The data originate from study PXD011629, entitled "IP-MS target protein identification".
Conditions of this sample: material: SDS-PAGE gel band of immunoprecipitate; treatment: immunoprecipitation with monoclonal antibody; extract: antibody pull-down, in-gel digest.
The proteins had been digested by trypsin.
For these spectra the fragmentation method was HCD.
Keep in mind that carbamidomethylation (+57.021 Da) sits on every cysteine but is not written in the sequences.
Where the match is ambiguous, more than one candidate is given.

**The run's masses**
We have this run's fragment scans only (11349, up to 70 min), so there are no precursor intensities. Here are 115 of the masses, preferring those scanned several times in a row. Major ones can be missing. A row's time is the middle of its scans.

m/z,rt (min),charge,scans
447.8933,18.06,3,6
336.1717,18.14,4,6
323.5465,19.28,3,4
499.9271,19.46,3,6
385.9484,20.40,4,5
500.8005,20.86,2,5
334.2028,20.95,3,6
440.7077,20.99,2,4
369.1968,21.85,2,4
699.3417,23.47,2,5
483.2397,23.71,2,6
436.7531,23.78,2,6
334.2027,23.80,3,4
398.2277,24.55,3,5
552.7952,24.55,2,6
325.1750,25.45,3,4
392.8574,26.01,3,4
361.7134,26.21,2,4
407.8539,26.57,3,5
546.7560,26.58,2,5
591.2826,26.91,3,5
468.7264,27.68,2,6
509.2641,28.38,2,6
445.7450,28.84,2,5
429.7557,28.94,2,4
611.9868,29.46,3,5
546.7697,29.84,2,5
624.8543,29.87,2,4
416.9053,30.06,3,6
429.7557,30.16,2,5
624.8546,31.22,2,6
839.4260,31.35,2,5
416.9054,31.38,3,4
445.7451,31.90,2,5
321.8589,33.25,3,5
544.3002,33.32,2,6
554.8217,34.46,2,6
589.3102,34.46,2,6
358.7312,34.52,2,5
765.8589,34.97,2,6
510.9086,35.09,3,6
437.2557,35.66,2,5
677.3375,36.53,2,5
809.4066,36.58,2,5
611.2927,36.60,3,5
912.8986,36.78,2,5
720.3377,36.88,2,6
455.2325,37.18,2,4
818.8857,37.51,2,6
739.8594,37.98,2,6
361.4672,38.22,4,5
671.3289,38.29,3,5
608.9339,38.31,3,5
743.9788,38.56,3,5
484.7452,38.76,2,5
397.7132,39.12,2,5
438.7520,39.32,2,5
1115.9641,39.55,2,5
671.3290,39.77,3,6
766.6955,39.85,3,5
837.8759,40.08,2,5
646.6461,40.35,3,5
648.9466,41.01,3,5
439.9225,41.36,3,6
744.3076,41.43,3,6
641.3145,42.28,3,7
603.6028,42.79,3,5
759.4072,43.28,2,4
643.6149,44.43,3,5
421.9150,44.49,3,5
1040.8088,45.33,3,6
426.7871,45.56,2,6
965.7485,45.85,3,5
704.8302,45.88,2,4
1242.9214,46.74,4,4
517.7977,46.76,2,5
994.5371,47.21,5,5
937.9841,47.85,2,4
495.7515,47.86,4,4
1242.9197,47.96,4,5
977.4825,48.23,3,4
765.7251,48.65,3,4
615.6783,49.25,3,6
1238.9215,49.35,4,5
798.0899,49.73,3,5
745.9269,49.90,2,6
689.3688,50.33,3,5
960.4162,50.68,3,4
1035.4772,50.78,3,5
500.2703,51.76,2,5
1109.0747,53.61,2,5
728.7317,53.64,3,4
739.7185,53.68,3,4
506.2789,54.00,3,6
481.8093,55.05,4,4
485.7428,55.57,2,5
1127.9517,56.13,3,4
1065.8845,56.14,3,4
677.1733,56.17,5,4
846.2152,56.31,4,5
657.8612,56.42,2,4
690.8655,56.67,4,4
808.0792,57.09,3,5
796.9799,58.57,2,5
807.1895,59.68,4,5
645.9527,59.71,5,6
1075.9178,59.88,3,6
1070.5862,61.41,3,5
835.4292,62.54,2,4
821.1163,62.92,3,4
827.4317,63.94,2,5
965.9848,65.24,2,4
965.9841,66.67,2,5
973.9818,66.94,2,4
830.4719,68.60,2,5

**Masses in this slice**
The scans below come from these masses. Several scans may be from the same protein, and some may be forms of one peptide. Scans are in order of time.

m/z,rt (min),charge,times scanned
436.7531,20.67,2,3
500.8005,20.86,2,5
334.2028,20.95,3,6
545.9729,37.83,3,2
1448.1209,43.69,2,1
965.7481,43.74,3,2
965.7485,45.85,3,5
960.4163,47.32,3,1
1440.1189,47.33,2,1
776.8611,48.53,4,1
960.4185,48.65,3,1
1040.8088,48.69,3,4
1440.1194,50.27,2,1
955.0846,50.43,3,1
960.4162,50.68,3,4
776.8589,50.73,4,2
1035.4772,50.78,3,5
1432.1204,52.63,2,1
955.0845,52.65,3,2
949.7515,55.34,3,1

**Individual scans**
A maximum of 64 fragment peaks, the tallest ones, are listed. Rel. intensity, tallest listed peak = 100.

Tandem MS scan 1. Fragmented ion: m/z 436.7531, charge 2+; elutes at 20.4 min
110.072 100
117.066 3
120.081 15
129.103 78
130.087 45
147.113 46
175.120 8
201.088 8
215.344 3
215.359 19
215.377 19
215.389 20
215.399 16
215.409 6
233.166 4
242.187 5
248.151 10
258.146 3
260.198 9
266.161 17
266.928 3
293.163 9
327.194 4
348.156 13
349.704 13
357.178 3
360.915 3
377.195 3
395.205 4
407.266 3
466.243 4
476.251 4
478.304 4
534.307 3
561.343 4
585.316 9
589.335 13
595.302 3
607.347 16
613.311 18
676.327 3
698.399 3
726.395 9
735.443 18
Potential peptides:
1) HKEAFLK - confident, 99%
What each peak is:
immonium H	110.072
immonium F	120.081
y1-H2O	129.103
y1-NH3	130.087
y1	147.113
EA internal	201.088
y2-H2O	242.187
b2-H2O	248.151
KE internal	258.146
y2	260.198
b2	266.161
EAF internal	348.156
b3-H2O	377.195
b3	395.205
y3	407.266
b4	466.243
KEAF internal	476.251
y4	478.304
a5	585.316
y5-H2O	589.335
b5-H2O	595.302
y5	607.347
b5	613.311
a6	698.399
b6	726.395
y6	735.443

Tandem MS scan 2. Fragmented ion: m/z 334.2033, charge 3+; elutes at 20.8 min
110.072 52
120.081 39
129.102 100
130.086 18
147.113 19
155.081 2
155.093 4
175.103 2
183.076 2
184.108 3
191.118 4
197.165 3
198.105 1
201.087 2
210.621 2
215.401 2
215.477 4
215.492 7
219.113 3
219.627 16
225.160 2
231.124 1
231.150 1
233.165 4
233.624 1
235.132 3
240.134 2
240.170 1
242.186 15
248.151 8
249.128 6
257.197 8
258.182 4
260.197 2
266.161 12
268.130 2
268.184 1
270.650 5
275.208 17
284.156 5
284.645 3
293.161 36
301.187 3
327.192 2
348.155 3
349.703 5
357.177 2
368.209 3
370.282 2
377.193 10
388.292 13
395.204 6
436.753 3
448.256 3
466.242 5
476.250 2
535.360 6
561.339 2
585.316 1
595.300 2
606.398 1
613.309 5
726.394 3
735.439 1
Against scan 1, the neutral mass is about 128.10 Da heavier. Shared peaks include that scan's b2, b3, b4, b5, b6 and y1. Moved by the same mass: that scan's y2 to 388.292 (y3 here), y3 to 535.360 (y4 here), y4 to 606.398 (y5 here), y5 to 735.439 (y6 here).
Potential peptides:
1) HKEAFLKK - confident, 99%
What each peak is:
immonium H	110.072
immonium F	120.081
y1-H2O	129.102
y1-NH3	130.086
y1	147.113
EA-H2O internal	183.076
AF-CO internal	191.118
b3²⁺	198.105
EA internal	201.087
AF internal	219.113
b4²⁺	233.624
LK internal	242.186
b2-H2O	248.151
y2-H2O	257.197
y2-NH3	258.182
b2	266.161
y4²⁺	268.184
y2	275.208
EAF internal	348.155
y3-H2O	370.282
b3-H2O	377.193
y3	388.292
b3	395.204
b4	466.242
KEAF internal	476.250
y4	535.360
a5	585.316
b5-H2O	595.300
y5	606.398
b5	613.309
b6	726.394
y6	735.439

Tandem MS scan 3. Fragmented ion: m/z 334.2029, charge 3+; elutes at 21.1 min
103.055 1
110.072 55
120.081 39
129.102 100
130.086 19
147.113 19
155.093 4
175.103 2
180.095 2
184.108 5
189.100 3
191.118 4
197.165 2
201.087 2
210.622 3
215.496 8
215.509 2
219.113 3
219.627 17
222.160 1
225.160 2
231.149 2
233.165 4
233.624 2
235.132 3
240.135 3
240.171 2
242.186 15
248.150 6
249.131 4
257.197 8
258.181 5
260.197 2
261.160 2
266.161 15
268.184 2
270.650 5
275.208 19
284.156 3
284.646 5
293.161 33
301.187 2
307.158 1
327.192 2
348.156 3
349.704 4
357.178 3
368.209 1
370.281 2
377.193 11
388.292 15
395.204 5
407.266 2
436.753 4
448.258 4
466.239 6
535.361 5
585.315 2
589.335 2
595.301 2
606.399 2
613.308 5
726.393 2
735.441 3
The same precursor as scan 2 and at about the same time. Recurring here: that scan's b6, y1, y2, y3, y4, y4²⁺, y5 and y6.
Potential peptides:
1) HKEAFLKK - confident, 99%
What each peak is:
immonium H	110.072
immonium F	120.081
y1-H2O	129.102
y1-NH3	130.086
y1	147.113
b3-H2O²⁺	189.100
AF-CO internal	191.118
EA internal	201.087
AF internal	219.113
FL-CO internal	233.165
b4²⁺	233.624
LK internal	242.186
b2-H2O	248.150
b2-NH3	249.131
y2-H2O	257.197
y2-NH3	258.181
FL internal	261.160
b2	266.161
y4²⁺	268.184
y2	275.208
b5²⁺	307.158
EAF internal	348.156
y3-H2O	370.281
b3-H2O	377.193
y3	388.292
b3	395.204
b4	466.239
y4	535.361
a5	585.315
b5-H2O	595.301
y5	606.399
b5	613.308
b6	726.393
y6	735.441

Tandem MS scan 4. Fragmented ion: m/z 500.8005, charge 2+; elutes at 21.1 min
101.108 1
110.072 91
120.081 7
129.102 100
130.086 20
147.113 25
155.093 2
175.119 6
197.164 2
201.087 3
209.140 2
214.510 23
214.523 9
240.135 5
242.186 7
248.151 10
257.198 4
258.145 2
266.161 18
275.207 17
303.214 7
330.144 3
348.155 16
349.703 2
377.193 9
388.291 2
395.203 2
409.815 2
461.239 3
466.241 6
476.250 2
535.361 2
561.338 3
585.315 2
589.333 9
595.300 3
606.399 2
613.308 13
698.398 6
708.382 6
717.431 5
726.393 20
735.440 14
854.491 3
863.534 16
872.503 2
Same neutral mass as scan 3, at another charge and at about the same time. The peaks in common include scan 3's b5, b6, y1, y2, y3, y4, y5 and y6.
Potential peptides:
1) HKEAFLKK - confident, 99%
What each peak is:
immonium K	101.108
immonium H	110.072
immonium F	120.081
y1-H2O	129.102
y1-NH3	130.086
y1	147.113
EA internal	201.087
KE-H2O internal	240.135
LK internal	242.186
b2-H2O	248.151
y2-H2O	257.198
KE internal	258.145
b2	266.161
y2	275.207
EAF-H2O internal	330.144
EAF internal	348.155
b3-H2O	377.193
y3	388.291
b3	395.203
EAFL internal	461.239
b4	466.241
KEAF internal	476.250
y4	535.361
a5	585.315
b5-H2O	595.300
y5	606.399
b5	613.308
a6	698.398
b6-H2O	708.382
y6-H2O	717.431
b6	726.393
y6	735.440
b7	854.491
y7	863.534

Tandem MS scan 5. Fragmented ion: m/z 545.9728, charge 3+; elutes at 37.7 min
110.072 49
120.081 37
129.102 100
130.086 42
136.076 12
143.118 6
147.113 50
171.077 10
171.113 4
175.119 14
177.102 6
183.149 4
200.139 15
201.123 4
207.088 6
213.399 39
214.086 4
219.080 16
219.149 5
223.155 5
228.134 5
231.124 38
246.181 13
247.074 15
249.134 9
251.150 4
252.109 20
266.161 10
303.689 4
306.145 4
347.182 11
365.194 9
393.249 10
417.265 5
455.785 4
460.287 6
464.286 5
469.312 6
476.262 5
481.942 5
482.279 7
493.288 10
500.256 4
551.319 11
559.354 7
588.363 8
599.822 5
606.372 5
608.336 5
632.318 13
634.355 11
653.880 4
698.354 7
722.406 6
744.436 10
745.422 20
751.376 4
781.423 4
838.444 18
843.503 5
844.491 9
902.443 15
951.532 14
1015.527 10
Potential peptides:
1) KHNLKLGFM(ox)SAFVK - confident, 99%
What each peak is:
immonium H	110.072
immonium F	120.081
y1-H2O	129.102
y1-NH3	130.086
y1	147.113
y2	246.181
b2-NH3	249.134
b2	266.161
SAF internal	306.145
HNL internal	365.194
y3	393.249
y4	464.286
NLKL internal	469.312
b4-NH3	476.262
b4	493.288
y5	551.319
y6-CH4SO	634.355
y6	698.354
y7-CH4SO	781.423
y8-CH4SO	838.444
y8	902.443
y9-CH4SO	951.532
y9	1015.527

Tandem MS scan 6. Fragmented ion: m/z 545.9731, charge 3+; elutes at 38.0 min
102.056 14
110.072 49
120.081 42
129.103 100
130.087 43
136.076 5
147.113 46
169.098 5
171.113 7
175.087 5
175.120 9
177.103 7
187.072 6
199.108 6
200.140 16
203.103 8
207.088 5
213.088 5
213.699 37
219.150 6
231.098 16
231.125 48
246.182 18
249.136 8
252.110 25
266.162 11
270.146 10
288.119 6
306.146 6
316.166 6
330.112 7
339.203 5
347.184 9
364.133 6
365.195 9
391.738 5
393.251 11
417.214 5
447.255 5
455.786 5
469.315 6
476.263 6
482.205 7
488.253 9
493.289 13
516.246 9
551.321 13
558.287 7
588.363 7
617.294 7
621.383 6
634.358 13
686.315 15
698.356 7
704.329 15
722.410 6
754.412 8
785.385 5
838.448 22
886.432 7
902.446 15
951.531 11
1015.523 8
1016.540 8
Same precursor as scan 5 and at about the same time. Recurring here: scan 5's b4, y1, y2, y3, y5, y6, y8 and y9.
Potential peptides:
1) KHNLKLGFM(ox)SAFVK - confident, 99%
What each peak is:
immonium H	110.072
immonium F	120.081
y1-H2O	129.103
y1-NH3	130.087
y1	147.113
y2	246.182
b2-NH3	249.136
b2	266.162
SAF internal	306.146
HNL internal	365.195
y3	393.251
NLKL internal	469.315
b4-NH3	476.263
b4	493.289
y5	551.321
b5	621.383
y6-CH4SO	634.358
y6	698.356
y13-CH4SO²⁺	722.410
y13²⁺	754.412
y8-CH4SO	838.448
y8	902.446
y9-CH4SO	951.531
y9	1015.523

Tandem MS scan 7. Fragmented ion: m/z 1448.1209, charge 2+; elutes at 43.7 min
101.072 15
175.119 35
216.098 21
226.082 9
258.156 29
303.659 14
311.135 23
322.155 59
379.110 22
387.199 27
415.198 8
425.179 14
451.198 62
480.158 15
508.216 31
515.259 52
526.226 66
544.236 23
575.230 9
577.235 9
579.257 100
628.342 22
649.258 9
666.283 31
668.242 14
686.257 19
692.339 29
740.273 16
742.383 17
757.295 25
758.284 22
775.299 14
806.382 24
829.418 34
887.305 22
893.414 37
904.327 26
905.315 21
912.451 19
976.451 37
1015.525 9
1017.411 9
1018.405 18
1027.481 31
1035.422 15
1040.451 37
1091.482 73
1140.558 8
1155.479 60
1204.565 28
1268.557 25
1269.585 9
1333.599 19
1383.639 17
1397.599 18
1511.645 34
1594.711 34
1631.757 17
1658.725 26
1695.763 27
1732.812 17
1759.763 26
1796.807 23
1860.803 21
Potential peptides:
1) EAQNTCAM(ox)LTTFNEIDMSNIQEM(diox)R - doubtful, 30%
2) EAQNTCAM(ox)LTTFNEIDM(diox)SNIQEMR - doubtful, 5%
3) anything else - leaning, 65%
What each peak is under the best match:
immonium Q	101.072
y1	175.119
b3-H2O	311.135
CAM(ox) internal	379.110
b4-H2O	425.179
TCAM(ox) internal	480.158
b5-H2O	526.226
b5	544.236
y4-H2O	577.235
b6-H2O	686.257
b7-H2O	757.295
b7-NH3	758.284
b7	775.299
b8-H2O	904.327
b8-NH3	905.315
b9-H2O	1017.411
b9-NH3	1018.405
b9	1035.422
y8	1040.451
y9	1155.479
y10	1268.557
y11	1397.599
y12	1511.645
y13	1658.725
y14	1759.763
y15	1860.803

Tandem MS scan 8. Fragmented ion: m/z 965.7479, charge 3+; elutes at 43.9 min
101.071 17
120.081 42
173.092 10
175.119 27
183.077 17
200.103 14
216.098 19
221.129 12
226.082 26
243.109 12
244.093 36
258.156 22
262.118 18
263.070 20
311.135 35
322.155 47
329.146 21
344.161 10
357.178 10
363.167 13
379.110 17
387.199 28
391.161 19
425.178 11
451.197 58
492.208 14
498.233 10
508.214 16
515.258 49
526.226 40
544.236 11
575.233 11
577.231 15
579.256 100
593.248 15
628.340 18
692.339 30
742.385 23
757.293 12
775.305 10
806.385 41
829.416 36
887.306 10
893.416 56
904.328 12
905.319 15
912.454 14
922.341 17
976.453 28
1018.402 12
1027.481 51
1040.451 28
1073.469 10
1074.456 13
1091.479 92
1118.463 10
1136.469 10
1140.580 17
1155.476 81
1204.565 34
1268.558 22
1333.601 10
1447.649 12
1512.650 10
Potential peptides:
1) EAQNTCAM(ox)LTTFNEIDM(diox)SNIQEMR - doubtful, 20%
2) EAQNTCAM(ox)LTTFNEIDMSNIQEM(diox)R - doubtful, 15%
3) anything else - leaning, 65%
What each peak is under the best match:
immonium Q	101.071
immonium F	120.081
a2	173.092
y1	175.119
b2-H2O	183.077
b3-H2O	311.135
b3	329.146
NEI internal	357.178
TFN internal	363.167
CAM(ox) internal	379.110
FNE internal	391.161
b4-H2O	425.178
TFNE internal	492.208
b5-H2O	526.226
b5	544.236
b7-H2O	757.293
b7	775.305
b8-H2O	904.328
b8-NH3	905.319
b8	922.341
b9-NH3	1018.402
y8	1040.451
b10-H2O	1118.463
b10	1136.469
y9	1155.476
y10	1268.558

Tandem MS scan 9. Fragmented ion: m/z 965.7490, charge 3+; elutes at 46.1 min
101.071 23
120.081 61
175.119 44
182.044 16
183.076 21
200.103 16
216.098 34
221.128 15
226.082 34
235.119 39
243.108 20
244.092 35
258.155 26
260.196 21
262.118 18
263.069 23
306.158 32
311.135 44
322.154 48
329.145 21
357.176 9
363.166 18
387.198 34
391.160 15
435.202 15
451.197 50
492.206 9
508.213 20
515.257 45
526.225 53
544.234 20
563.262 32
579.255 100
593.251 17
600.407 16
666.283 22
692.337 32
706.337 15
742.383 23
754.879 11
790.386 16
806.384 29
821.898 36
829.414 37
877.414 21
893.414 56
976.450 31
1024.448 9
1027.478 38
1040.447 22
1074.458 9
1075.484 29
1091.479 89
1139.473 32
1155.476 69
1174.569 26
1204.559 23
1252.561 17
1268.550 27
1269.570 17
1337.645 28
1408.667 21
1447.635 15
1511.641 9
Potential peptides:
1) EAQNTCAM(ox)LTTFNEIDM(diox)SNIQEMR - fairly confident, 90%
What each peak is:
immonium Q	101.071
immonium F	120.081
y1	175.119
b2-H2O	183.076
y2	306.158
b3-H2O	311.135
b3	329.145
NEI internal	357.176
TFN internal	363.166
FNE internal	391.160
y3	435.202
TFNE internal	492.206
b5-H2O	526.225
b5	544.234
y4	563.262
y6	790.386
y7	877.414
y8	1040.447
y9	1155.476
y10	1268.550
y12	1511.641

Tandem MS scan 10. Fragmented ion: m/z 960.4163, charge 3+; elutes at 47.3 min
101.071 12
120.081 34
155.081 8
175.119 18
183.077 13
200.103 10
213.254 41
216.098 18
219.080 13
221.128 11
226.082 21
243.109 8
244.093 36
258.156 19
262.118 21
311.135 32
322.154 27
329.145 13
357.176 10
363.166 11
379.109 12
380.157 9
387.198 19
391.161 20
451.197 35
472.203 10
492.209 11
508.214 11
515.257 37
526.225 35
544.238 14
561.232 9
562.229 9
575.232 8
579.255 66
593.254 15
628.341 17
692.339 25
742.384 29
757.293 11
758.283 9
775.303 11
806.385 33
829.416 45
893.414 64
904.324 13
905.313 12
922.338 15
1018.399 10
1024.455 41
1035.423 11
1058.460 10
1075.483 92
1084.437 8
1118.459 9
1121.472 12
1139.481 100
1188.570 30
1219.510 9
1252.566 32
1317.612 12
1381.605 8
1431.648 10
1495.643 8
Compared with scan 9, this peptide measures about 16.00 Da lighter. The peaks in common include that scan's b3, b5 and y1. Moved by the same mass: that scan's y8 to 1024.455, y9 to 1139.481, y10 to 1252.566, y12 to 1495.643.
Potential peptides:
1) EAQNTCAM(ox)LTTFNEIDMSNIQEM(ox)R - confident, 99%
What each peak is:
immonium Q	101.071
immonium F	120.081
y1	175.119
b2-H2O	183.077
AQ internal	200.103
NT internal	216.098
AM(ox) internal	219.080
NE-H2O internal	226.082
QN internal	243.109
NE internal	244.093
y2-CH4SO	258.156
FN internal	262.118
b3-H2O	311.135
y2	322.154
b3	329.145
NEI internal	357.176
TFN internal	363.166
CAM(ox) internal	379.109
y3-CH4SO	387.198
FNE internal	391.161
y3	451.197
NEID internal	472.203
TFNE internal	492.209
y4-CH4SO	515.257
b5-H2O	526.225
b5	544.238
y4-NH3	562.229
y4	579.255
y5-CH4SO	628.341
y5	692.339
y6-CH4SO	742.384
b7-H2O	757.293
b7-NH3	758.283
b7	775.303
y6	806.385
y7-CH4SO	829.416
y7	893.414
b8-H2O	904.324
b8-NH3	905.313
b8	922.338
b9-NH3	1018.399
y8	1024.455
b9	1035.423
y9-CH4SO	1075.483
b10-H2O	1118.459
y9-H2O	1121.472
y9	1139.481
y10-CH4SO	1188.570
b11-H2O	1219.510
y10	1252.566
y11-CH4SO	1317.612
y11	1381.605
y12-CH4SO	1431.648
y12	1495.643

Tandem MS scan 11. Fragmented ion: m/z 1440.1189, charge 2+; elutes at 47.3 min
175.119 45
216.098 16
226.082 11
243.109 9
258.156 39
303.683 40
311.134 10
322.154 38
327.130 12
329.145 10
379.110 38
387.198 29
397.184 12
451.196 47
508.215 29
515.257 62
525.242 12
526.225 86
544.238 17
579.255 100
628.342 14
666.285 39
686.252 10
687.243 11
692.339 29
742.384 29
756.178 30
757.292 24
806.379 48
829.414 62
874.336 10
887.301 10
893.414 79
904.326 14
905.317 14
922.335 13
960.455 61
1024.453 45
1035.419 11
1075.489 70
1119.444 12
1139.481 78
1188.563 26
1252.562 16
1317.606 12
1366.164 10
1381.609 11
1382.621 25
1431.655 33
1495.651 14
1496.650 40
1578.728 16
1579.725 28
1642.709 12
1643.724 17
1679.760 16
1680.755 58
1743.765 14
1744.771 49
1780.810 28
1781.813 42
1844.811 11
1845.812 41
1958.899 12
Same neutral mass as scan 10, at another charge and at about the same time. The peaks in common include that scan's y5, y6, y7, y8, y9, y10, y11 and y12.
Potential peptides:
1) EAQNTCAM(ox)LTTFNEIDMSNIQEM(ox)R - confident, 99%
What each peak is:
y1	175.119
NT internal	216.098
QN internal	243.109
y2-CH4SO	258.156
b3-H2O	311.134
y2	322.154
b3	329.145
CAM(ox) internal	379.110
y3-CH4SO	387.198
y3	451.196
y4-CH4SO	515.257
b5-H2O	526.225
b5	544.238
y4	579.255
y5-CH4SO	628.342
b6-H2O	686.252
b6-NH3	687.243
y5	692.339
y6-CH4SO	742.384
b7-H2O	757.292
y6	806.379
y7-CH4SO	829.414
y7	893.414
b8-H2O	904.326
b8-NH3	905.317
b8	922.335
y8-CH4SO	960.455
y8	1024.453
b9	1035.419
y9-CH4SO	1075.489
b10-NH3	1119.444
y9	1139.481
y10-CH4SO	1188.563
y10	1252.562
y11-CH4SO	1317.606
y11	1381.609
y12-CH4SO	1431.655
y12	1495.651
y13-CH4SO	1578.728
y13-CH4SO 13C	1579.725
y13	1642.709
y13 13C	1643.724
y14-CH4SO	1679.760
y14	1743.765
y15-CH4SO	1780.810
y15-CH4SO 13C	1781.813
y15	1844.811

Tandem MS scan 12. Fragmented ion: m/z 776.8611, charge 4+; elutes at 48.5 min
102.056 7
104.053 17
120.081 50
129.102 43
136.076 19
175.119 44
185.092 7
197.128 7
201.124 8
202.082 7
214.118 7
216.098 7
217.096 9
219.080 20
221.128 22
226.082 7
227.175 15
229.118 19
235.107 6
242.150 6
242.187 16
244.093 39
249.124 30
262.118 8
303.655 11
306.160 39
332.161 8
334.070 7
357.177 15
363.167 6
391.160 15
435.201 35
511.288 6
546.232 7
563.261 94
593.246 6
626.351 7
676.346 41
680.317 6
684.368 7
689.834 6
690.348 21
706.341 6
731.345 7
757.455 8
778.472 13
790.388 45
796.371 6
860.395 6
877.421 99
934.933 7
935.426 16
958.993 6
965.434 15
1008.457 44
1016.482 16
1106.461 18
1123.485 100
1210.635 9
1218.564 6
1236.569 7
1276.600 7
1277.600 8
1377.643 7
Compared with scan 9, this peptide measures about 209.19 Da heavier. Recurring here: scan 9's y1, y2, y3, y4, y6 and y7.
Potential peptides:
1) LKEAQNTCAM(ox)LTTFNEIDMSNIQEMR - confident, 98%
What each peak is:
immonium E	102.056
immonium M	104.053
immonium F	120.081
y1	175.119
ID-CO internal	201.124
SN internal	202.082
NT internal	216.098
AM(ox) internal	219.080
TF-CO internal	221.128
NE-H2O internal	226.082
ID internal	229.118
IQ internal	242.150
b2	242.187
NE internal	244.093
TF internal	249.124
FN internal	262.118
y2	306.160
NEI internal	357.177
TFN internal	363.167
FNE internal	391.160
y3	435.201
y4-NH3	546.232
y4	563.261
y5	676.346
b12-H2O²⁺	680.317
b6	684.368
b13-NH3²⁺	731.345
y6	790.388
y7-NH3	860.395
y7	877.421
b16²⁺	934.933
y8	1008.457
b9	1016.482
y9-NH3	1106.461
y9	1123.485
y10-H2O	1218.564
y10	1236.569
b11	1276.600
b11 13C	1277.600
b12	1377.643

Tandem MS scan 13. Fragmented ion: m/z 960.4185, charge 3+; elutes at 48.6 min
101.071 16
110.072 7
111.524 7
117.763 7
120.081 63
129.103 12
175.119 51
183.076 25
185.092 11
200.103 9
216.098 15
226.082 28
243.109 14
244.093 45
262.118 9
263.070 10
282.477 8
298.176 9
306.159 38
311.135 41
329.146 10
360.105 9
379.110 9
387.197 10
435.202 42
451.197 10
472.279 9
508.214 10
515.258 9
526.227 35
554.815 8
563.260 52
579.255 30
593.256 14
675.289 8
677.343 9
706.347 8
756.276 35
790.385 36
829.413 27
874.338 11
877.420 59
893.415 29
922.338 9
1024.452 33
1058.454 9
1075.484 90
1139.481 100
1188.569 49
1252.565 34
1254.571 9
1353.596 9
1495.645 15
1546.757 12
The same precursor as scan 10. A modification may sit on another residue here, which would move the fragments between the two sites. Recurring here: scan 10's b3, b8, y1, y8, y9, y10 and y12.
Potential peptides:
1) EAQNTCAM(ox)LTTFNEIDM(ox)SNIQEMR - confident, 99%
What each peak is:
immonium Q	101.071
immonium F	120.081
y1	175.119
b2-H2O	183.076
AQ internal	200.103
NT internal	216.098
NE-H2O internal	226.082
QN internal	243.109
NE internal	244.093
FN internal	262.118
DM(ox) internal	263.070
y2	306.159
b3-H2O	311.135
b3	329.146
CAM(ox) internal	379.110
y3	435.202
b5-H2O	526.227
y4	563.260
y6	790.385
y7	877.420
b8	922.338
y8	1024.452
y9-CH4SO	1075.484
y9	1139.481
y10-CH4SO	1188.569
y10	1252.565
y12	1495.645

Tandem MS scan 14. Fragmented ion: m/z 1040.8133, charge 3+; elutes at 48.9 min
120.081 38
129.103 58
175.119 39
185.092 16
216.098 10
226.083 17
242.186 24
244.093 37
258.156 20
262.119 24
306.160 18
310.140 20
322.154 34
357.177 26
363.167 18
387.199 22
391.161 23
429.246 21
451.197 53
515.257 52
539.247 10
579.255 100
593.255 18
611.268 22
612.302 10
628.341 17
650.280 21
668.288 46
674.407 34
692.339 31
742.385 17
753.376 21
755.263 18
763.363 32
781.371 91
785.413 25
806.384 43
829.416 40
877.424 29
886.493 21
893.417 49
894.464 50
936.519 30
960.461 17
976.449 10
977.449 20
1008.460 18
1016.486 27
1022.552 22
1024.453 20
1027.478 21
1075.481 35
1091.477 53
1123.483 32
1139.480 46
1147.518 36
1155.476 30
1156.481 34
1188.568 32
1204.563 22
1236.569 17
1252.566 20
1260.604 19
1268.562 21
Relative to scan 12, the neutral mass is about 16.00 Da heavier. Shared peaks include scan 12's b2, b9 and y1. Shifted by that mass: that scan's y2 to 322.154, y3 to 451.197, y4 to 579.255, y5 to 692.339, y6 to 806.384.
Potential peptides:
1) LKEAQNTCAMLTTFNEIDM(ox)SNIQEM(ox)R - leaning, 80%
2) LKEAQNTCAM(ox)LTTFNEIDMSNIQEM(ox)R - doubtful, 20%
What each peak is under the best match:
immonium F	120.081
y1	175.119
b2	242.186
y2-CH4SO	258.156
y2	322.154
NEI internal	357.177
TFN internal	363.167
y3-CH4SO	387.199
FNE internal	391.161
y3	451.197
y4-CH4SO	515.257
y4	579.255
y5-CH4SO	628.341
y5	692.339
y6-CH4SO	742.385
b7	785.413
y6	806.384
y7-CH4SO	829.416
y7	893.417
y8-CH4SO	976.449
b9	1016.486
y9-CH4SO	1091.477
b10	1147.518
y9	1155.476
y9 13C	1156.481
y10-CH4SO	1204.563
b11	1260.604
y10	1268.562

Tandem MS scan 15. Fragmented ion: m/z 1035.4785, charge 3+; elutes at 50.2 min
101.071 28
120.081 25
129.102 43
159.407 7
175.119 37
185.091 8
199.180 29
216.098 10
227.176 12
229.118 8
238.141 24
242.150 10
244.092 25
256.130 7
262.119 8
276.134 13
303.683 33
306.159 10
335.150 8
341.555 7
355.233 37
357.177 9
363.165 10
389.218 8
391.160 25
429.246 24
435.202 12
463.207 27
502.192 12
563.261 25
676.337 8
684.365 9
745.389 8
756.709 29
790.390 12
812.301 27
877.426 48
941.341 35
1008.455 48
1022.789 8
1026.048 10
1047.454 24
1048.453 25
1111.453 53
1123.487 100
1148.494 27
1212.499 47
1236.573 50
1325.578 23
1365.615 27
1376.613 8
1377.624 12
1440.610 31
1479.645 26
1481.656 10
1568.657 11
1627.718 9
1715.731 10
The same neutral mass as scan 12, in a different charge state, but 2 min later. The peaks in common include scan 12's y3, y4, y5, y6, y7, y8, y9 and y10.
Potential peptides:
1) LKEAQNTCAM(ox)LTTFNEIDMSNIQEMR - confident, 98%
What each peak is:
immonium Q	101.071
immonium F	120.081
y1	175.119
y2	306.159
NEI internal	357.177
TFN internal	363.165
FNE internal	391.160
y3	435.202
y4	563.261
y5	676.337
b6	684.365
y6	790.390
y7	877.426
y8	1008.455
y9	1123.487
y10	1236.573
y11	1365.615
y12	1479.645

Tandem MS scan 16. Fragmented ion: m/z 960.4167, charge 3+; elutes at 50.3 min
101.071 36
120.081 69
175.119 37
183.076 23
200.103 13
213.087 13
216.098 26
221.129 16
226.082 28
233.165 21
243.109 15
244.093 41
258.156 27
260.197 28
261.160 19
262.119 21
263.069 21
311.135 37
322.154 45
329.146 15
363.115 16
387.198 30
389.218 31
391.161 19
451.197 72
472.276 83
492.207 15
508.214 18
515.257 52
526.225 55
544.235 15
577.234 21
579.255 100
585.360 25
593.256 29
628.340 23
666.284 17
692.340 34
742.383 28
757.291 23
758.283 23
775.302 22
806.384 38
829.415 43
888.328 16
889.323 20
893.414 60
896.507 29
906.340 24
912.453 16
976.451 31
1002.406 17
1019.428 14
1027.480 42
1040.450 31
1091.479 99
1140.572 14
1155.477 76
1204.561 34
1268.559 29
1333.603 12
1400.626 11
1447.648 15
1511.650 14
Same precursor as scan 10, but 3 min later. A modification may sit on another residue here, which would move the fragments between the two sites. Shared peaks include scan 10's b7, y1, y2, y3, y4, y5, y6 and y7.
Potential peptides:
1) EAQNTCAMLTTFNEIDM(ox)SNIQEM(ox)R - confident, 99%
What each peak is:
immonium Q	101.071
immonium F	120.081
y1	175.119
b2-H2O	183.076
AQ internal	200.103
NT internal	216.098
NE-H2O internal	226.082
QN internal	243.109
NE internal	244.093
y2-CH4SO	258.156
FN internal	262.119
DM(ox) internal	263.069
b3-H2O	311.135
y2	322.154
b3	329.146
CAM internal	363.115
y3-CH4SO	387.198
FNE internal	391.161
y3	451.197
TFNE internal	492.207
y4-CH4SO	515.257
b5-H2O	526.225
b5	544.235
y4	579.255
y5-CH4SO	628.340
y5	692.340
y6-CH4SO	742.383
b7-H2O	757.291
b7-NH3	758.283
b7	775.302
y6	806.384
y7-CH4SO	829.415
b8-H2O	888.328
b8-NH3	889.323
y7	893.414
b8	906.340
y8-CH4SO	976.451
b9-NH3	1002.406
b9	1019.428
y8	1040.450
y9-CH4SO	1091.479
y9	1155.477
y10-CH4SO	1204.561
y10	1268.559
y11-CH4SO	1333.603
y12-CH4SO	1447.648
y12	1511.650
Probable co-eluting peptide: FLQMCNDDPDVLPDLK (2+), giving y2 260.197, b2 261.160, b3 389.218, y4 472.276, y5 585.360, y8 896.507

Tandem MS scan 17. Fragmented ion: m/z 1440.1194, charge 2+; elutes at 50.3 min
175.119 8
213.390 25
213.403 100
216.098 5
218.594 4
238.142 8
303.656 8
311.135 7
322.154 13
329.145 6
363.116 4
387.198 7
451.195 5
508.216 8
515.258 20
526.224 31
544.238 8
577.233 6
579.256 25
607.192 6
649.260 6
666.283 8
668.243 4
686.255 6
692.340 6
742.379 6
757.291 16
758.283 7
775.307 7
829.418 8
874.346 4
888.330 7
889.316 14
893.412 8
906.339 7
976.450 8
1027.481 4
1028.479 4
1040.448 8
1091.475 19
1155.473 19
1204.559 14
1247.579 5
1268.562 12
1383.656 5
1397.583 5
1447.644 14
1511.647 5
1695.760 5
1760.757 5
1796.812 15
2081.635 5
The same precursor as scan 11, but 3 min later. A modification may sit on another residue here, which would move the fragments between the two sites. The peaks in common include that scan's b3, b5, y1, y2, y3, y4, y5 and y7.
Potential peptides:
1) EAQNTCAMLTTFNEIDM(ox)SNIQEM(ox)R - confident, 99%
What each peak is:
y1	175.119
NT internal	216.098
b3-H2O	311.135
y2	322.154
b3	329.145
CAM internal	363.116
y3-CH4SO	387.198
y3	451.195
y4-CH4SO	515.258
b5-H2O	526.224
b5	544.238
y4	579.256
b6-H2O	686.255
y5	692.340
y6-CH4SO	742.379
b7-H2O	757.291
b7-NH3	758.283
b7	775.307
y7-CH4SO	829.418
b8-H2O	888.330
b8-NH3	889.316
y7	893.412
b8	906.339
y8-CH4SO	976.450
y8	1040.448
y9-CH4SO	1091.475
y9	1155.473
y10-CH4SO	1204.559
y10	1268.562
y12-CH4SO	1447.644
y12	1511.647
y14-CH4SO	1695.760
y15-CH4SO	1796.812

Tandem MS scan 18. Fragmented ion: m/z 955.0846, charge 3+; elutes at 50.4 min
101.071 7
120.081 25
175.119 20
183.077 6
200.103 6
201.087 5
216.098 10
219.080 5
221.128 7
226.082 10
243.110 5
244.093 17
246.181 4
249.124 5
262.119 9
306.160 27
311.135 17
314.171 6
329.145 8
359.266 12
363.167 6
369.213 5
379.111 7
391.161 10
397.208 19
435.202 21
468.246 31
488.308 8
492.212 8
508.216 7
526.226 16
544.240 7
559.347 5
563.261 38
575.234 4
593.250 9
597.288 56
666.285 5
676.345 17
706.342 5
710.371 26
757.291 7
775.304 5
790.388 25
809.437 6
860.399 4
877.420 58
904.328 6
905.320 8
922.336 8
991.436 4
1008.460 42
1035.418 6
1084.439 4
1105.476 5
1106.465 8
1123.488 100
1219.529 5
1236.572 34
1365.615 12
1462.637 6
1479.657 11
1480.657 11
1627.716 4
Relative to scan 11, this peptide measures about 15.99 Da lighter. Shared peaks include scan 11's b3, b5, b8, b9 and y1. Moved by the same mass: scan 11's y2 to 306.160, y3 to 435.202, y4 to 563.261, y5 to 676.345, y6 to 790.388.
Potential peptides:
1) EAQNTCAM(ox)LTTFNEIDMSNIQEMR - confident, 99%
What each peak is:
immonium Q	101.071
immonium F	120.081
y1	175.119
b2-H2O	183.077
AQ internal	200.103
b2	201.087
NT internal	216.098
AM(ox) internal	219.080
TF-CO internal	221.128
NE-H2O internal	226.082
QN internal	243.110
NE internal	244.093
TF internal	249.124
FN internal	262.119
y2	306.160
b3-H2O	311.135
b3	329.145
TFN internal	363.167
CAM(ox) internal	379.111
FNE internal	391.161
y3	435.202
TFNE internal	492.212
b5-H2O	526.226
b5	544.240
y4	563.261
y5	676.345
b7-H2O	757.291
b7	775.304
y6	790.388
y7-NH3	860.399
y7	877.420
b8-H2O	904.328
b8-NH3	905.320
b8	922.336
y8-NH3	991.436
y8	1008.460
b9	1035.418
y9-H2O	1105.476
y9-NH3	1106.465
y9	1123.488
y10	1236.572
y11	1365.615
y12-NH3	1462.637
y12	1479.657
y12 13C	1480.657

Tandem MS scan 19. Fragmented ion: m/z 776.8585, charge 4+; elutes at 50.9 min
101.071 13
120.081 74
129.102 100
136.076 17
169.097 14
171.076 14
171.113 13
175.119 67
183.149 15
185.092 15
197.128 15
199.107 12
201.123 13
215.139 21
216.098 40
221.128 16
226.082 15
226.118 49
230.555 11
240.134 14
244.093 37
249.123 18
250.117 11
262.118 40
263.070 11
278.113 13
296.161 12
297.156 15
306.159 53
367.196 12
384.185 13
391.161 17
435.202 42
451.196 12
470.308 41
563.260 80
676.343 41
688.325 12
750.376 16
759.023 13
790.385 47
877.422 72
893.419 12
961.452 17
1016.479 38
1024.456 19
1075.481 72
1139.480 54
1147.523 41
Same neutral mass as scan 15, at another charge. A modification may sit on another residue here, which would move the fragments between the two sites. The peaks in common include scan 15's y1, y2, y3, y4, y5, y6 and y7.
Potential peptides:
1) LKEAQNTCAMLTTFNEIDM(ox)SNIQEMR - fairly confident, 90%
What each peak is:
immonium Q	101.071
immonium F	120.081
y1	175.119
LT-H2O internal	197.128
LT internal	215.139
NT internal	216.098
TF-CO internal	221.128
NE-H2O internal	226.082
NE internal	244.093
TF internal	249.123
FN internal	262.118
DM(ox) internal	263.070
y2	306.159
FNE internal	391.161
y3	435.202
y4	563.260
y5	676.343
y6	790.385
y7	877.422
b9	1016.479
y8	1024.456
y9-CH4SO	1075.481
y9	1139.480
b10	1147.523

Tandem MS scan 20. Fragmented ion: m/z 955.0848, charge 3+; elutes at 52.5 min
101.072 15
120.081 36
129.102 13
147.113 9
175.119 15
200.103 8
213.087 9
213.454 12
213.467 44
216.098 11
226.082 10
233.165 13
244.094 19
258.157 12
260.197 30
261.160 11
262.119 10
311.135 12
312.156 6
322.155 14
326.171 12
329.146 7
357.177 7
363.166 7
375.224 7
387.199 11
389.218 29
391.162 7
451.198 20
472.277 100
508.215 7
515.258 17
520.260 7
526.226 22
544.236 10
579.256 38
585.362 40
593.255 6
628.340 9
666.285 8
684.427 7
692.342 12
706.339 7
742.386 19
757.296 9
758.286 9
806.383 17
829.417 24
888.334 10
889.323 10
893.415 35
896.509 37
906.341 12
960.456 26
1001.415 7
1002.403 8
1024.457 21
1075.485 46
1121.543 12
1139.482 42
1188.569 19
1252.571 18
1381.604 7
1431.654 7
The same precursor as scan 18, but 2 min later. A modification may sit on another residue here, which would move the fragments between the two sites. The peaks in common include that scan's b3, b5 and y1.
Potential peptides:
1) EAQNTCAMLTTFNEIDMSNIQEM(ox)R - confident, 99%
What each peak is:
immonium Q	101.072
immonium F	120.081
y1	175.119
y2-CH4SO	258.157
b3-H2O	311.135
y2	322.155
b3	329.146
NEI internal	357.177
TFN internal	363.166
y3-CH4SO	387.199
FNE internal	391.162
y3	451.198
y4-CH4SO	515.258
b5-H2O	526.226
b5	544.236
y4	579.256
y5-CH4SO	628.340
y5	692.342
y6-CH4SO	742.386
b7-H2O	757.296
b7-NH3	758.286
y6	806.383
y7-CH4SO	829.417
b8-H2O	888.334
b8-NH3	889.323
y7	893.415
b8	906.341
y8-CH4SO	960.456
b9-H2O	1001.415
b9-NH3	1002.403
y8	1024.457
y9-CH4SO	1075.485
y9	1139.482
y10-CH4SO	1188.569
y10	1252.571
y11	1381.604
y12-CH4SO	1431.654

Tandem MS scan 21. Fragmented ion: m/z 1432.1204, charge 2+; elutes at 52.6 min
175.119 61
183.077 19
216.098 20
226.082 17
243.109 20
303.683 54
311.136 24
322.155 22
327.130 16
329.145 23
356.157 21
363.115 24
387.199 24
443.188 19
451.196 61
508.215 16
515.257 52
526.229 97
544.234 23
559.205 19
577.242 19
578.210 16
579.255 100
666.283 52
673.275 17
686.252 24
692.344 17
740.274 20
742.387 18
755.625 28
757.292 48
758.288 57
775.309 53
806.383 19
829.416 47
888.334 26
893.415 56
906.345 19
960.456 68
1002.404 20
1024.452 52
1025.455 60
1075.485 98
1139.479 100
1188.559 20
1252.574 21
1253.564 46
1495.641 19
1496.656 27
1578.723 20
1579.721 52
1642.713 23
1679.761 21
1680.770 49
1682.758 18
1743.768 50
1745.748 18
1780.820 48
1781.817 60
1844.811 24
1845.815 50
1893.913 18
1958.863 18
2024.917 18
The same neutral mass as scan 18, in a different charge state, but 2 min later. A modification may sit on another residue here, which would move the fragments between the two sites. The peaks in common include scan 18's b3, b5, b7 and y1.
Potential peptides:
1) EAQNTCAMLTTFNEIDMSNIQEM(ox)R - confident, 99%
What each peak is:
y1	175.119
b2-H2O	183.077
NT internal	216.098
QN internal	243.109
b3-H2O	311.136
y2	322.155
b3	329.145
CAM internal	363.115
y3-CH4SO	387.199
b4	443.188
y3	451.196
y4-CH4SO	515.257
b5-H2O	526.229
b5	544.234
y4	579.255
b6-H2O	686.252
y5	692.344
y6-CH4SO	742.387
b7-H2O	757.292
b7	775.309
y6	806.383
y7-CH4SO	829.416
b8-H2O	888.334
y7	893.415
b8	906.345
y8-CH4SO	960.456
b9-NH3	1002.404
y8	1024.452
y8 13C	1025.455
y9-CH4SO	1075.485
y9	1139.479
y10-CH4SO	1188.559
y10	1252.574
y12	1495.641
y12 13C	1496.656
y13-CH4SO	1578.723
y13	1642.713
y14-CH4SO	1679.761
y14	1743.768
y15-CH4SO	1780.820
y15-CH4SO 13C	1781.817
y15	1844.811
y15 13C	1845.815

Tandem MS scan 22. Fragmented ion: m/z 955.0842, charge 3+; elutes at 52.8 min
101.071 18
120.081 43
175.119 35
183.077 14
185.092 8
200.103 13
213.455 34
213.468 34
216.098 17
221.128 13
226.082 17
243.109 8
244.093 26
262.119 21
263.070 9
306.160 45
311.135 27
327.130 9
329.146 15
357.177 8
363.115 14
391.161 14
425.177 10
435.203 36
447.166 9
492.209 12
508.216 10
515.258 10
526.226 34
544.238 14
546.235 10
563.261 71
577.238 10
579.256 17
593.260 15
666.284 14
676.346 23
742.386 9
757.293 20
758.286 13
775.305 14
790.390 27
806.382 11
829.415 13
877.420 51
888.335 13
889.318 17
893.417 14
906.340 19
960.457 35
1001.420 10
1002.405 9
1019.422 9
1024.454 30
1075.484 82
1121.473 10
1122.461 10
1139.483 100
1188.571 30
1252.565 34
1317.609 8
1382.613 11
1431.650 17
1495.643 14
The same precursor as scan 18, but 2 min later. A modification may sit on another residue here, which would move the fragments between the two sites. The peaks in common include that scan's b7, y1, y2, y3, y4, y5, y6 and y7.
Potential peptides:
1) EAQNTCAMLTTFNEIDM(ox)SNIQEMR - confident, 99%
What each peak is:
immonium Q	101.071
immonium F	120.081
y1	175.119
b2-H2O	183.077
AQ internal	200.103
NT internal	216.098
NE-H2O internal	226.082
QN internal	243.109
NE internal	244.093
FN internal	262.119
DM(ox) internal	263.070
y2	306.160
b3-H2O	311.135
b3	329.146
NEI internal	357.177
CAM internal	363.115
FNE internal	391.161
b4-H2O	425.177
y3	435.203
NTCA internal	447.166
TFNE internal	492.209
b5-H2O	526.226
b5	544.238
y4-NH3	546.235
y4	563.261
y5	676.346
b7-H2O	757.293
b7	775.305
y6	790.390
y7	877.420
b8-H2O	888.335
b8-NH3	889.318
b8	906.340
y8-CH4SO	960.457
b9-H2O	1001.420
b9-NH3	1002.405
b9	1019.422
y8	1024.454
y9-CH4SO	1075.484
y9-H2O	1121.473
y9-NH3	1122.461
y9	1139.483
y10-CH4SO	1188.571
y10	1252.565
y11-CH4SO	1317.609
y12-CH4SO	1431.650
y12	1495.643

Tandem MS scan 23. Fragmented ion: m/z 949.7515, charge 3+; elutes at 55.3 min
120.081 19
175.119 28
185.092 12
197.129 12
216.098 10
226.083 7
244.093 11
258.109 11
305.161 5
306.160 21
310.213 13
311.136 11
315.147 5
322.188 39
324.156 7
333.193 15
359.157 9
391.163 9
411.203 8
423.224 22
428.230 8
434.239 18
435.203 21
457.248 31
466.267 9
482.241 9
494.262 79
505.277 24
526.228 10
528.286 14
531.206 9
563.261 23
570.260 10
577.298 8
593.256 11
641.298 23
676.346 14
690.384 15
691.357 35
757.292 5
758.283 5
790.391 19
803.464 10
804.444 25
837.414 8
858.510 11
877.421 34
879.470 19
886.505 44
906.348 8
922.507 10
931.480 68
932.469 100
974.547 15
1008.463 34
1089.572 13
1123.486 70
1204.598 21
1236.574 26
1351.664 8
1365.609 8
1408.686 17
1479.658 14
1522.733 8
Against scan 21, the neutral mass is about 15.99 Da lighter. Shared peaks include scan 21's b8 and y1. Moved by the same mass: scan 21's y2 to 306.160, y3 to 435.203, y4 to 563.261, y5 to 676.346, y6 to 790.391.
Potential peptides:
1) EAQNTCAMLTTFNEIDMSNIQEMR - confident, 99%
What each peak is:
immonium F	120.081
y1	175.119
y2	306.160
b3-H2O	311.136
FNE internal	391.163
y3	435.203
b5-H2O	526.228
y4	563.261
y5	676.346
b7-H2O	757.292
b7-NH3	758.283
y6	790.391
y7	877.421
b8	906.348
y8	1008.463
y9	1123.486
y10	1236.574
y11	1365.609
y12	1479.658

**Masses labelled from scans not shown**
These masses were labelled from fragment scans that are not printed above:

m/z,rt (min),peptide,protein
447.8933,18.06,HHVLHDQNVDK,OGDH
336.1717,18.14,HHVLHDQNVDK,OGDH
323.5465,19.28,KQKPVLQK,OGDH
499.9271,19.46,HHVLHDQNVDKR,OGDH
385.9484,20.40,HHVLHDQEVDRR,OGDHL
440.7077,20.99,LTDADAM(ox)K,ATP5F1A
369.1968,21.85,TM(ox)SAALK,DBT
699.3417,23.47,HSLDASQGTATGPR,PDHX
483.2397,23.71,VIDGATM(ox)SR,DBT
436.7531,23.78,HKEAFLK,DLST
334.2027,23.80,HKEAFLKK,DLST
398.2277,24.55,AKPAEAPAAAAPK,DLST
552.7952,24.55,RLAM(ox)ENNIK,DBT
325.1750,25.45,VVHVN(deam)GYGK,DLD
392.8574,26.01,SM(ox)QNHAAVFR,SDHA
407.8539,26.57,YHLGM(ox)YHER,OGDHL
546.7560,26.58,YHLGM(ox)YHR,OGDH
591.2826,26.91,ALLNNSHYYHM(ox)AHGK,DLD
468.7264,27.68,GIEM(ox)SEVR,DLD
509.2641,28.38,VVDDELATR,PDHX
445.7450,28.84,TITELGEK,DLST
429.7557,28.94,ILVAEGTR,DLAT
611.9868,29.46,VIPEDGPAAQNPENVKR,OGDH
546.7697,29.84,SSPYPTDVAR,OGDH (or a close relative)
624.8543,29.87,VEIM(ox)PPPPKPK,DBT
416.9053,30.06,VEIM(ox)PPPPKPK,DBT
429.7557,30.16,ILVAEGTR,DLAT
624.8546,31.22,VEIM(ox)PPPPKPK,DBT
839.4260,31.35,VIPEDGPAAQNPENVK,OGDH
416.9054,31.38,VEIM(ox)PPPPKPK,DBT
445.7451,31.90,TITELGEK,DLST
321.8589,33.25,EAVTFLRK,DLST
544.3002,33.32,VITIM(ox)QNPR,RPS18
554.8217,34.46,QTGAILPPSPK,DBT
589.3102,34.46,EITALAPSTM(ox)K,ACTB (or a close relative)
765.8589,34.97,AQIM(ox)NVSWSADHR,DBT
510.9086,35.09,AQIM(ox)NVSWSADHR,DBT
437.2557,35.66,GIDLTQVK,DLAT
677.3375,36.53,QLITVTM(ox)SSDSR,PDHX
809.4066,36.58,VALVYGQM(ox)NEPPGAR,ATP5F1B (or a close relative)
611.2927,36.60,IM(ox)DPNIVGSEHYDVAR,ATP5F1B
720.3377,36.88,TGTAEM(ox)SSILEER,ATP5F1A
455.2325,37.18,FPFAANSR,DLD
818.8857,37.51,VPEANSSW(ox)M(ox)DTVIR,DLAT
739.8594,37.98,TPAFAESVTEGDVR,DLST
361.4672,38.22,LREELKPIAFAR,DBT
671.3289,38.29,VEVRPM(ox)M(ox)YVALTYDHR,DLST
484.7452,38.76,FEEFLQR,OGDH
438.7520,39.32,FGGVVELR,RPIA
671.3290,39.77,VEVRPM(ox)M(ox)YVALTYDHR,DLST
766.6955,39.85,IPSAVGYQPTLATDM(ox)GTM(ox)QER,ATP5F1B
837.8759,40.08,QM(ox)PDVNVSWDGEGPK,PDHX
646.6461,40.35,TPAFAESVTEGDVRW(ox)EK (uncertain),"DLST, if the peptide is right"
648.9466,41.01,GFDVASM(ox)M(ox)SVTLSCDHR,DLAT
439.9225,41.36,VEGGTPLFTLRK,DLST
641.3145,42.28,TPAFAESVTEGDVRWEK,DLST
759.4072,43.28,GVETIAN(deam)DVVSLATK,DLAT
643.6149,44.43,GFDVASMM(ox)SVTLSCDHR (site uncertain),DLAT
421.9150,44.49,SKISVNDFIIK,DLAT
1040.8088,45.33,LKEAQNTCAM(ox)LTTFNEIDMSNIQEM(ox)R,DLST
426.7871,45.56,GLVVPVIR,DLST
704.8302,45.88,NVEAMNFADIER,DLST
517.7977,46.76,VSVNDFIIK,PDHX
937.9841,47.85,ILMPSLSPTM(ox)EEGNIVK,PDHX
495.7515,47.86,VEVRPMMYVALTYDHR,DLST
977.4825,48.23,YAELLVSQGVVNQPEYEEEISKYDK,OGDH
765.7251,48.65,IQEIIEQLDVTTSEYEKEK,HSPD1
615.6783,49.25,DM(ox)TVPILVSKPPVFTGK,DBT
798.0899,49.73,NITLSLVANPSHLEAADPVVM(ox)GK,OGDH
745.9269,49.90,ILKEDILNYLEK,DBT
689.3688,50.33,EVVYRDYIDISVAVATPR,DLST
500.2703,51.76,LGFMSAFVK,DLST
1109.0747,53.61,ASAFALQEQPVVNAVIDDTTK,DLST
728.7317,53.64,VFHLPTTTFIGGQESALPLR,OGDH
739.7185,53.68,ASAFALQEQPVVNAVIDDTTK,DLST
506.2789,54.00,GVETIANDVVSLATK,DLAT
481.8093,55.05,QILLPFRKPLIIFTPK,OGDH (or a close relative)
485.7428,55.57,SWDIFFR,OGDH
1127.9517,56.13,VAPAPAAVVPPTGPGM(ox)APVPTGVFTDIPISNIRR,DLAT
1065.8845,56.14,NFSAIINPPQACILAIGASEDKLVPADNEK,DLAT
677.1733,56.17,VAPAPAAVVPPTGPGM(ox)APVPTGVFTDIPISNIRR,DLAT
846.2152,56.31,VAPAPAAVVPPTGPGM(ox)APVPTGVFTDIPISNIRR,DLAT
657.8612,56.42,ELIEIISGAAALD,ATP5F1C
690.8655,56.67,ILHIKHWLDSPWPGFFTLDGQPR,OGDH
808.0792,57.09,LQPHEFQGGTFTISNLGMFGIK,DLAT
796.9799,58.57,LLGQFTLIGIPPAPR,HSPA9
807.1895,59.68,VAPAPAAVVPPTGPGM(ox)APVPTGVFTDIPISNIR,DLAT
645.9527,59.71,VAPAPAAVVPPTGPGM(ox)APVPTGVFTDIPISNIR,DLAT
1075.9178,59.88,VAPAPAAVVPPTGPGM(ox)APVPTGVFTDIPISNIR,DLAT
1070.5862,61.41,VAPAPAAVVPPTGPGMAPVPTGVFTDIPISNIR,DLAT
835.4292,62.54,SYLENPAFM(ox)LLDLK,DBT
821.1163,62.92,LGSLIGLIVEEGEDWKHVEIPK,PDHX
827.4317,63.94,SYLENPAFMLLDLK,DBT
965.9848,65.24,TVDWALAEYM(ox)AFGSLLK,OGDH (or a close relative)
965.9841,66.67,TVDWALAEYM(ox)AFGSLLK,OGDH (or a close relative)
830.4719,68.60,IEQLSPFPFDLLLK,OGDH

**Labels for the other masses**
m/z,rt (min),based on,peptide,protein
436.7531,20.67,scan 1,HKEAFLK,DLST
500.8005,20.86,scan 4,HKEAFLKK,DLST
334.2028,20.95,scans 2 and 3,HKEAFLKK,DLST
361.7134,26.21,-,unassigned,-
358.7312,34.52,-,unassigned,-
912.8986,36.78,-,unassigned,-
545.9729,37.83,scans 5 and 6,KHNLKLGFM(ox)SAFVK,DLST
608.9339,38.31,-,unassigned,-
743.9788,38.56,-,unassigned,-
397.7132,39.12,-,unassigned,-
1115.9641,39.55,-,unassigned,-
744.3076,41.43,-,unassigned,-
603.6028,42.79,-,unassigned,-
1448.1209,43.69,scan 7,EAQNTCAM(ox)LTTFNEIDMSNIQEM(diox)R (only a guess),"DLST, if the peptide is right"
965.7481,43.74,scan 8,EAQNTCAM(ox)LTTFNEIDM(diox)SNIQEMR (only a guess),"DLST, if the peptide is right"
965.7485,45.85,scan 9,EAQNTCAM(ox)LTTFNEIDM(diox)SNIQEMR,DLST
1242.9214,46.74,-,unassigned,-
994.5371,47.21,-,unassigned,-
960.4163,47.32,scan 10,EAQNTCAM(ox)LTTFNEIDMSNIQEM(ox)R,DLST
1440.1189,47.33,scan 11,EAQNTCAM(ox)LTTFNEIDMSNIQEM(ox)R,DLST
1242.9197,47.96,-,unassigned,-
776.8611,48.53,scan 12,LKEAQNTCAM(ox)LTTFNEIDMSNIQEMR,DLST
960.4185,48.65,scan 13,EAQNTCAM(ox)LTTFNEIDM(ox)SNIQEMR,DLST
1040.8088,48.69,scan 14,LKEAQNTCAMLTTFNEIDM(ox)SNIQEM(ox)R (site uncertain),DLST
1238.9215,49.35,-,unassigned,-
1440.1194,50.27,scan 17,EAQNTCAMLTTFNEIDM(ox)SNIQEM(ox)R,DLST
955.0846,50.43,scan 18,EAQNTCAM(ox)LTTFNEIDMSNIQEMR,DLST
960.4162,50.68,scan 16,EAQNTCAMLTTFNEIDM(ox)SNIQEM(ox)R,DLST
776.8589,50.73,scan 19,LKEAQNTCAMLTTFNEIDM(ox)SNIQEMR,DLST
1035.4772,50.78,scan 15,LKEAQNTCAM(ox)LTTFNEIDMSNIQEMR,DLST
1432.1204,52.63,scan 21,EAQNTCAMLTTFNEIDMSNIQEM(ox)R,DLST
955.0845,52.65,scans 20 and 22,EAQNTCAMLTTFNEIDM(ox)SNIQEMR,DLST
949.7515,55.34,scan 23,EAQNTCAMLTTFNEIDMSNIQEMR,DLST
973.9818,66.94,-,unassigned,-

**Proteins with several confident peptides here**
- Scans 1, 2, 3, 4, 5, 6, 9, 10, 11, 12, 13, 14, 15, 16, 17, 18, 19, 20, 21, 22 and 23: 5 peptides of Dihydrolipoyllysine-residue succinyltransferase component of 2-oxoglutarate dehydrogenase complex, mitochondrial (DLST, P36957, Homo sapiens). These scans cover residues 238-263 and 266-286 of its 453 residues. Scans 7 and 8 may belong here too.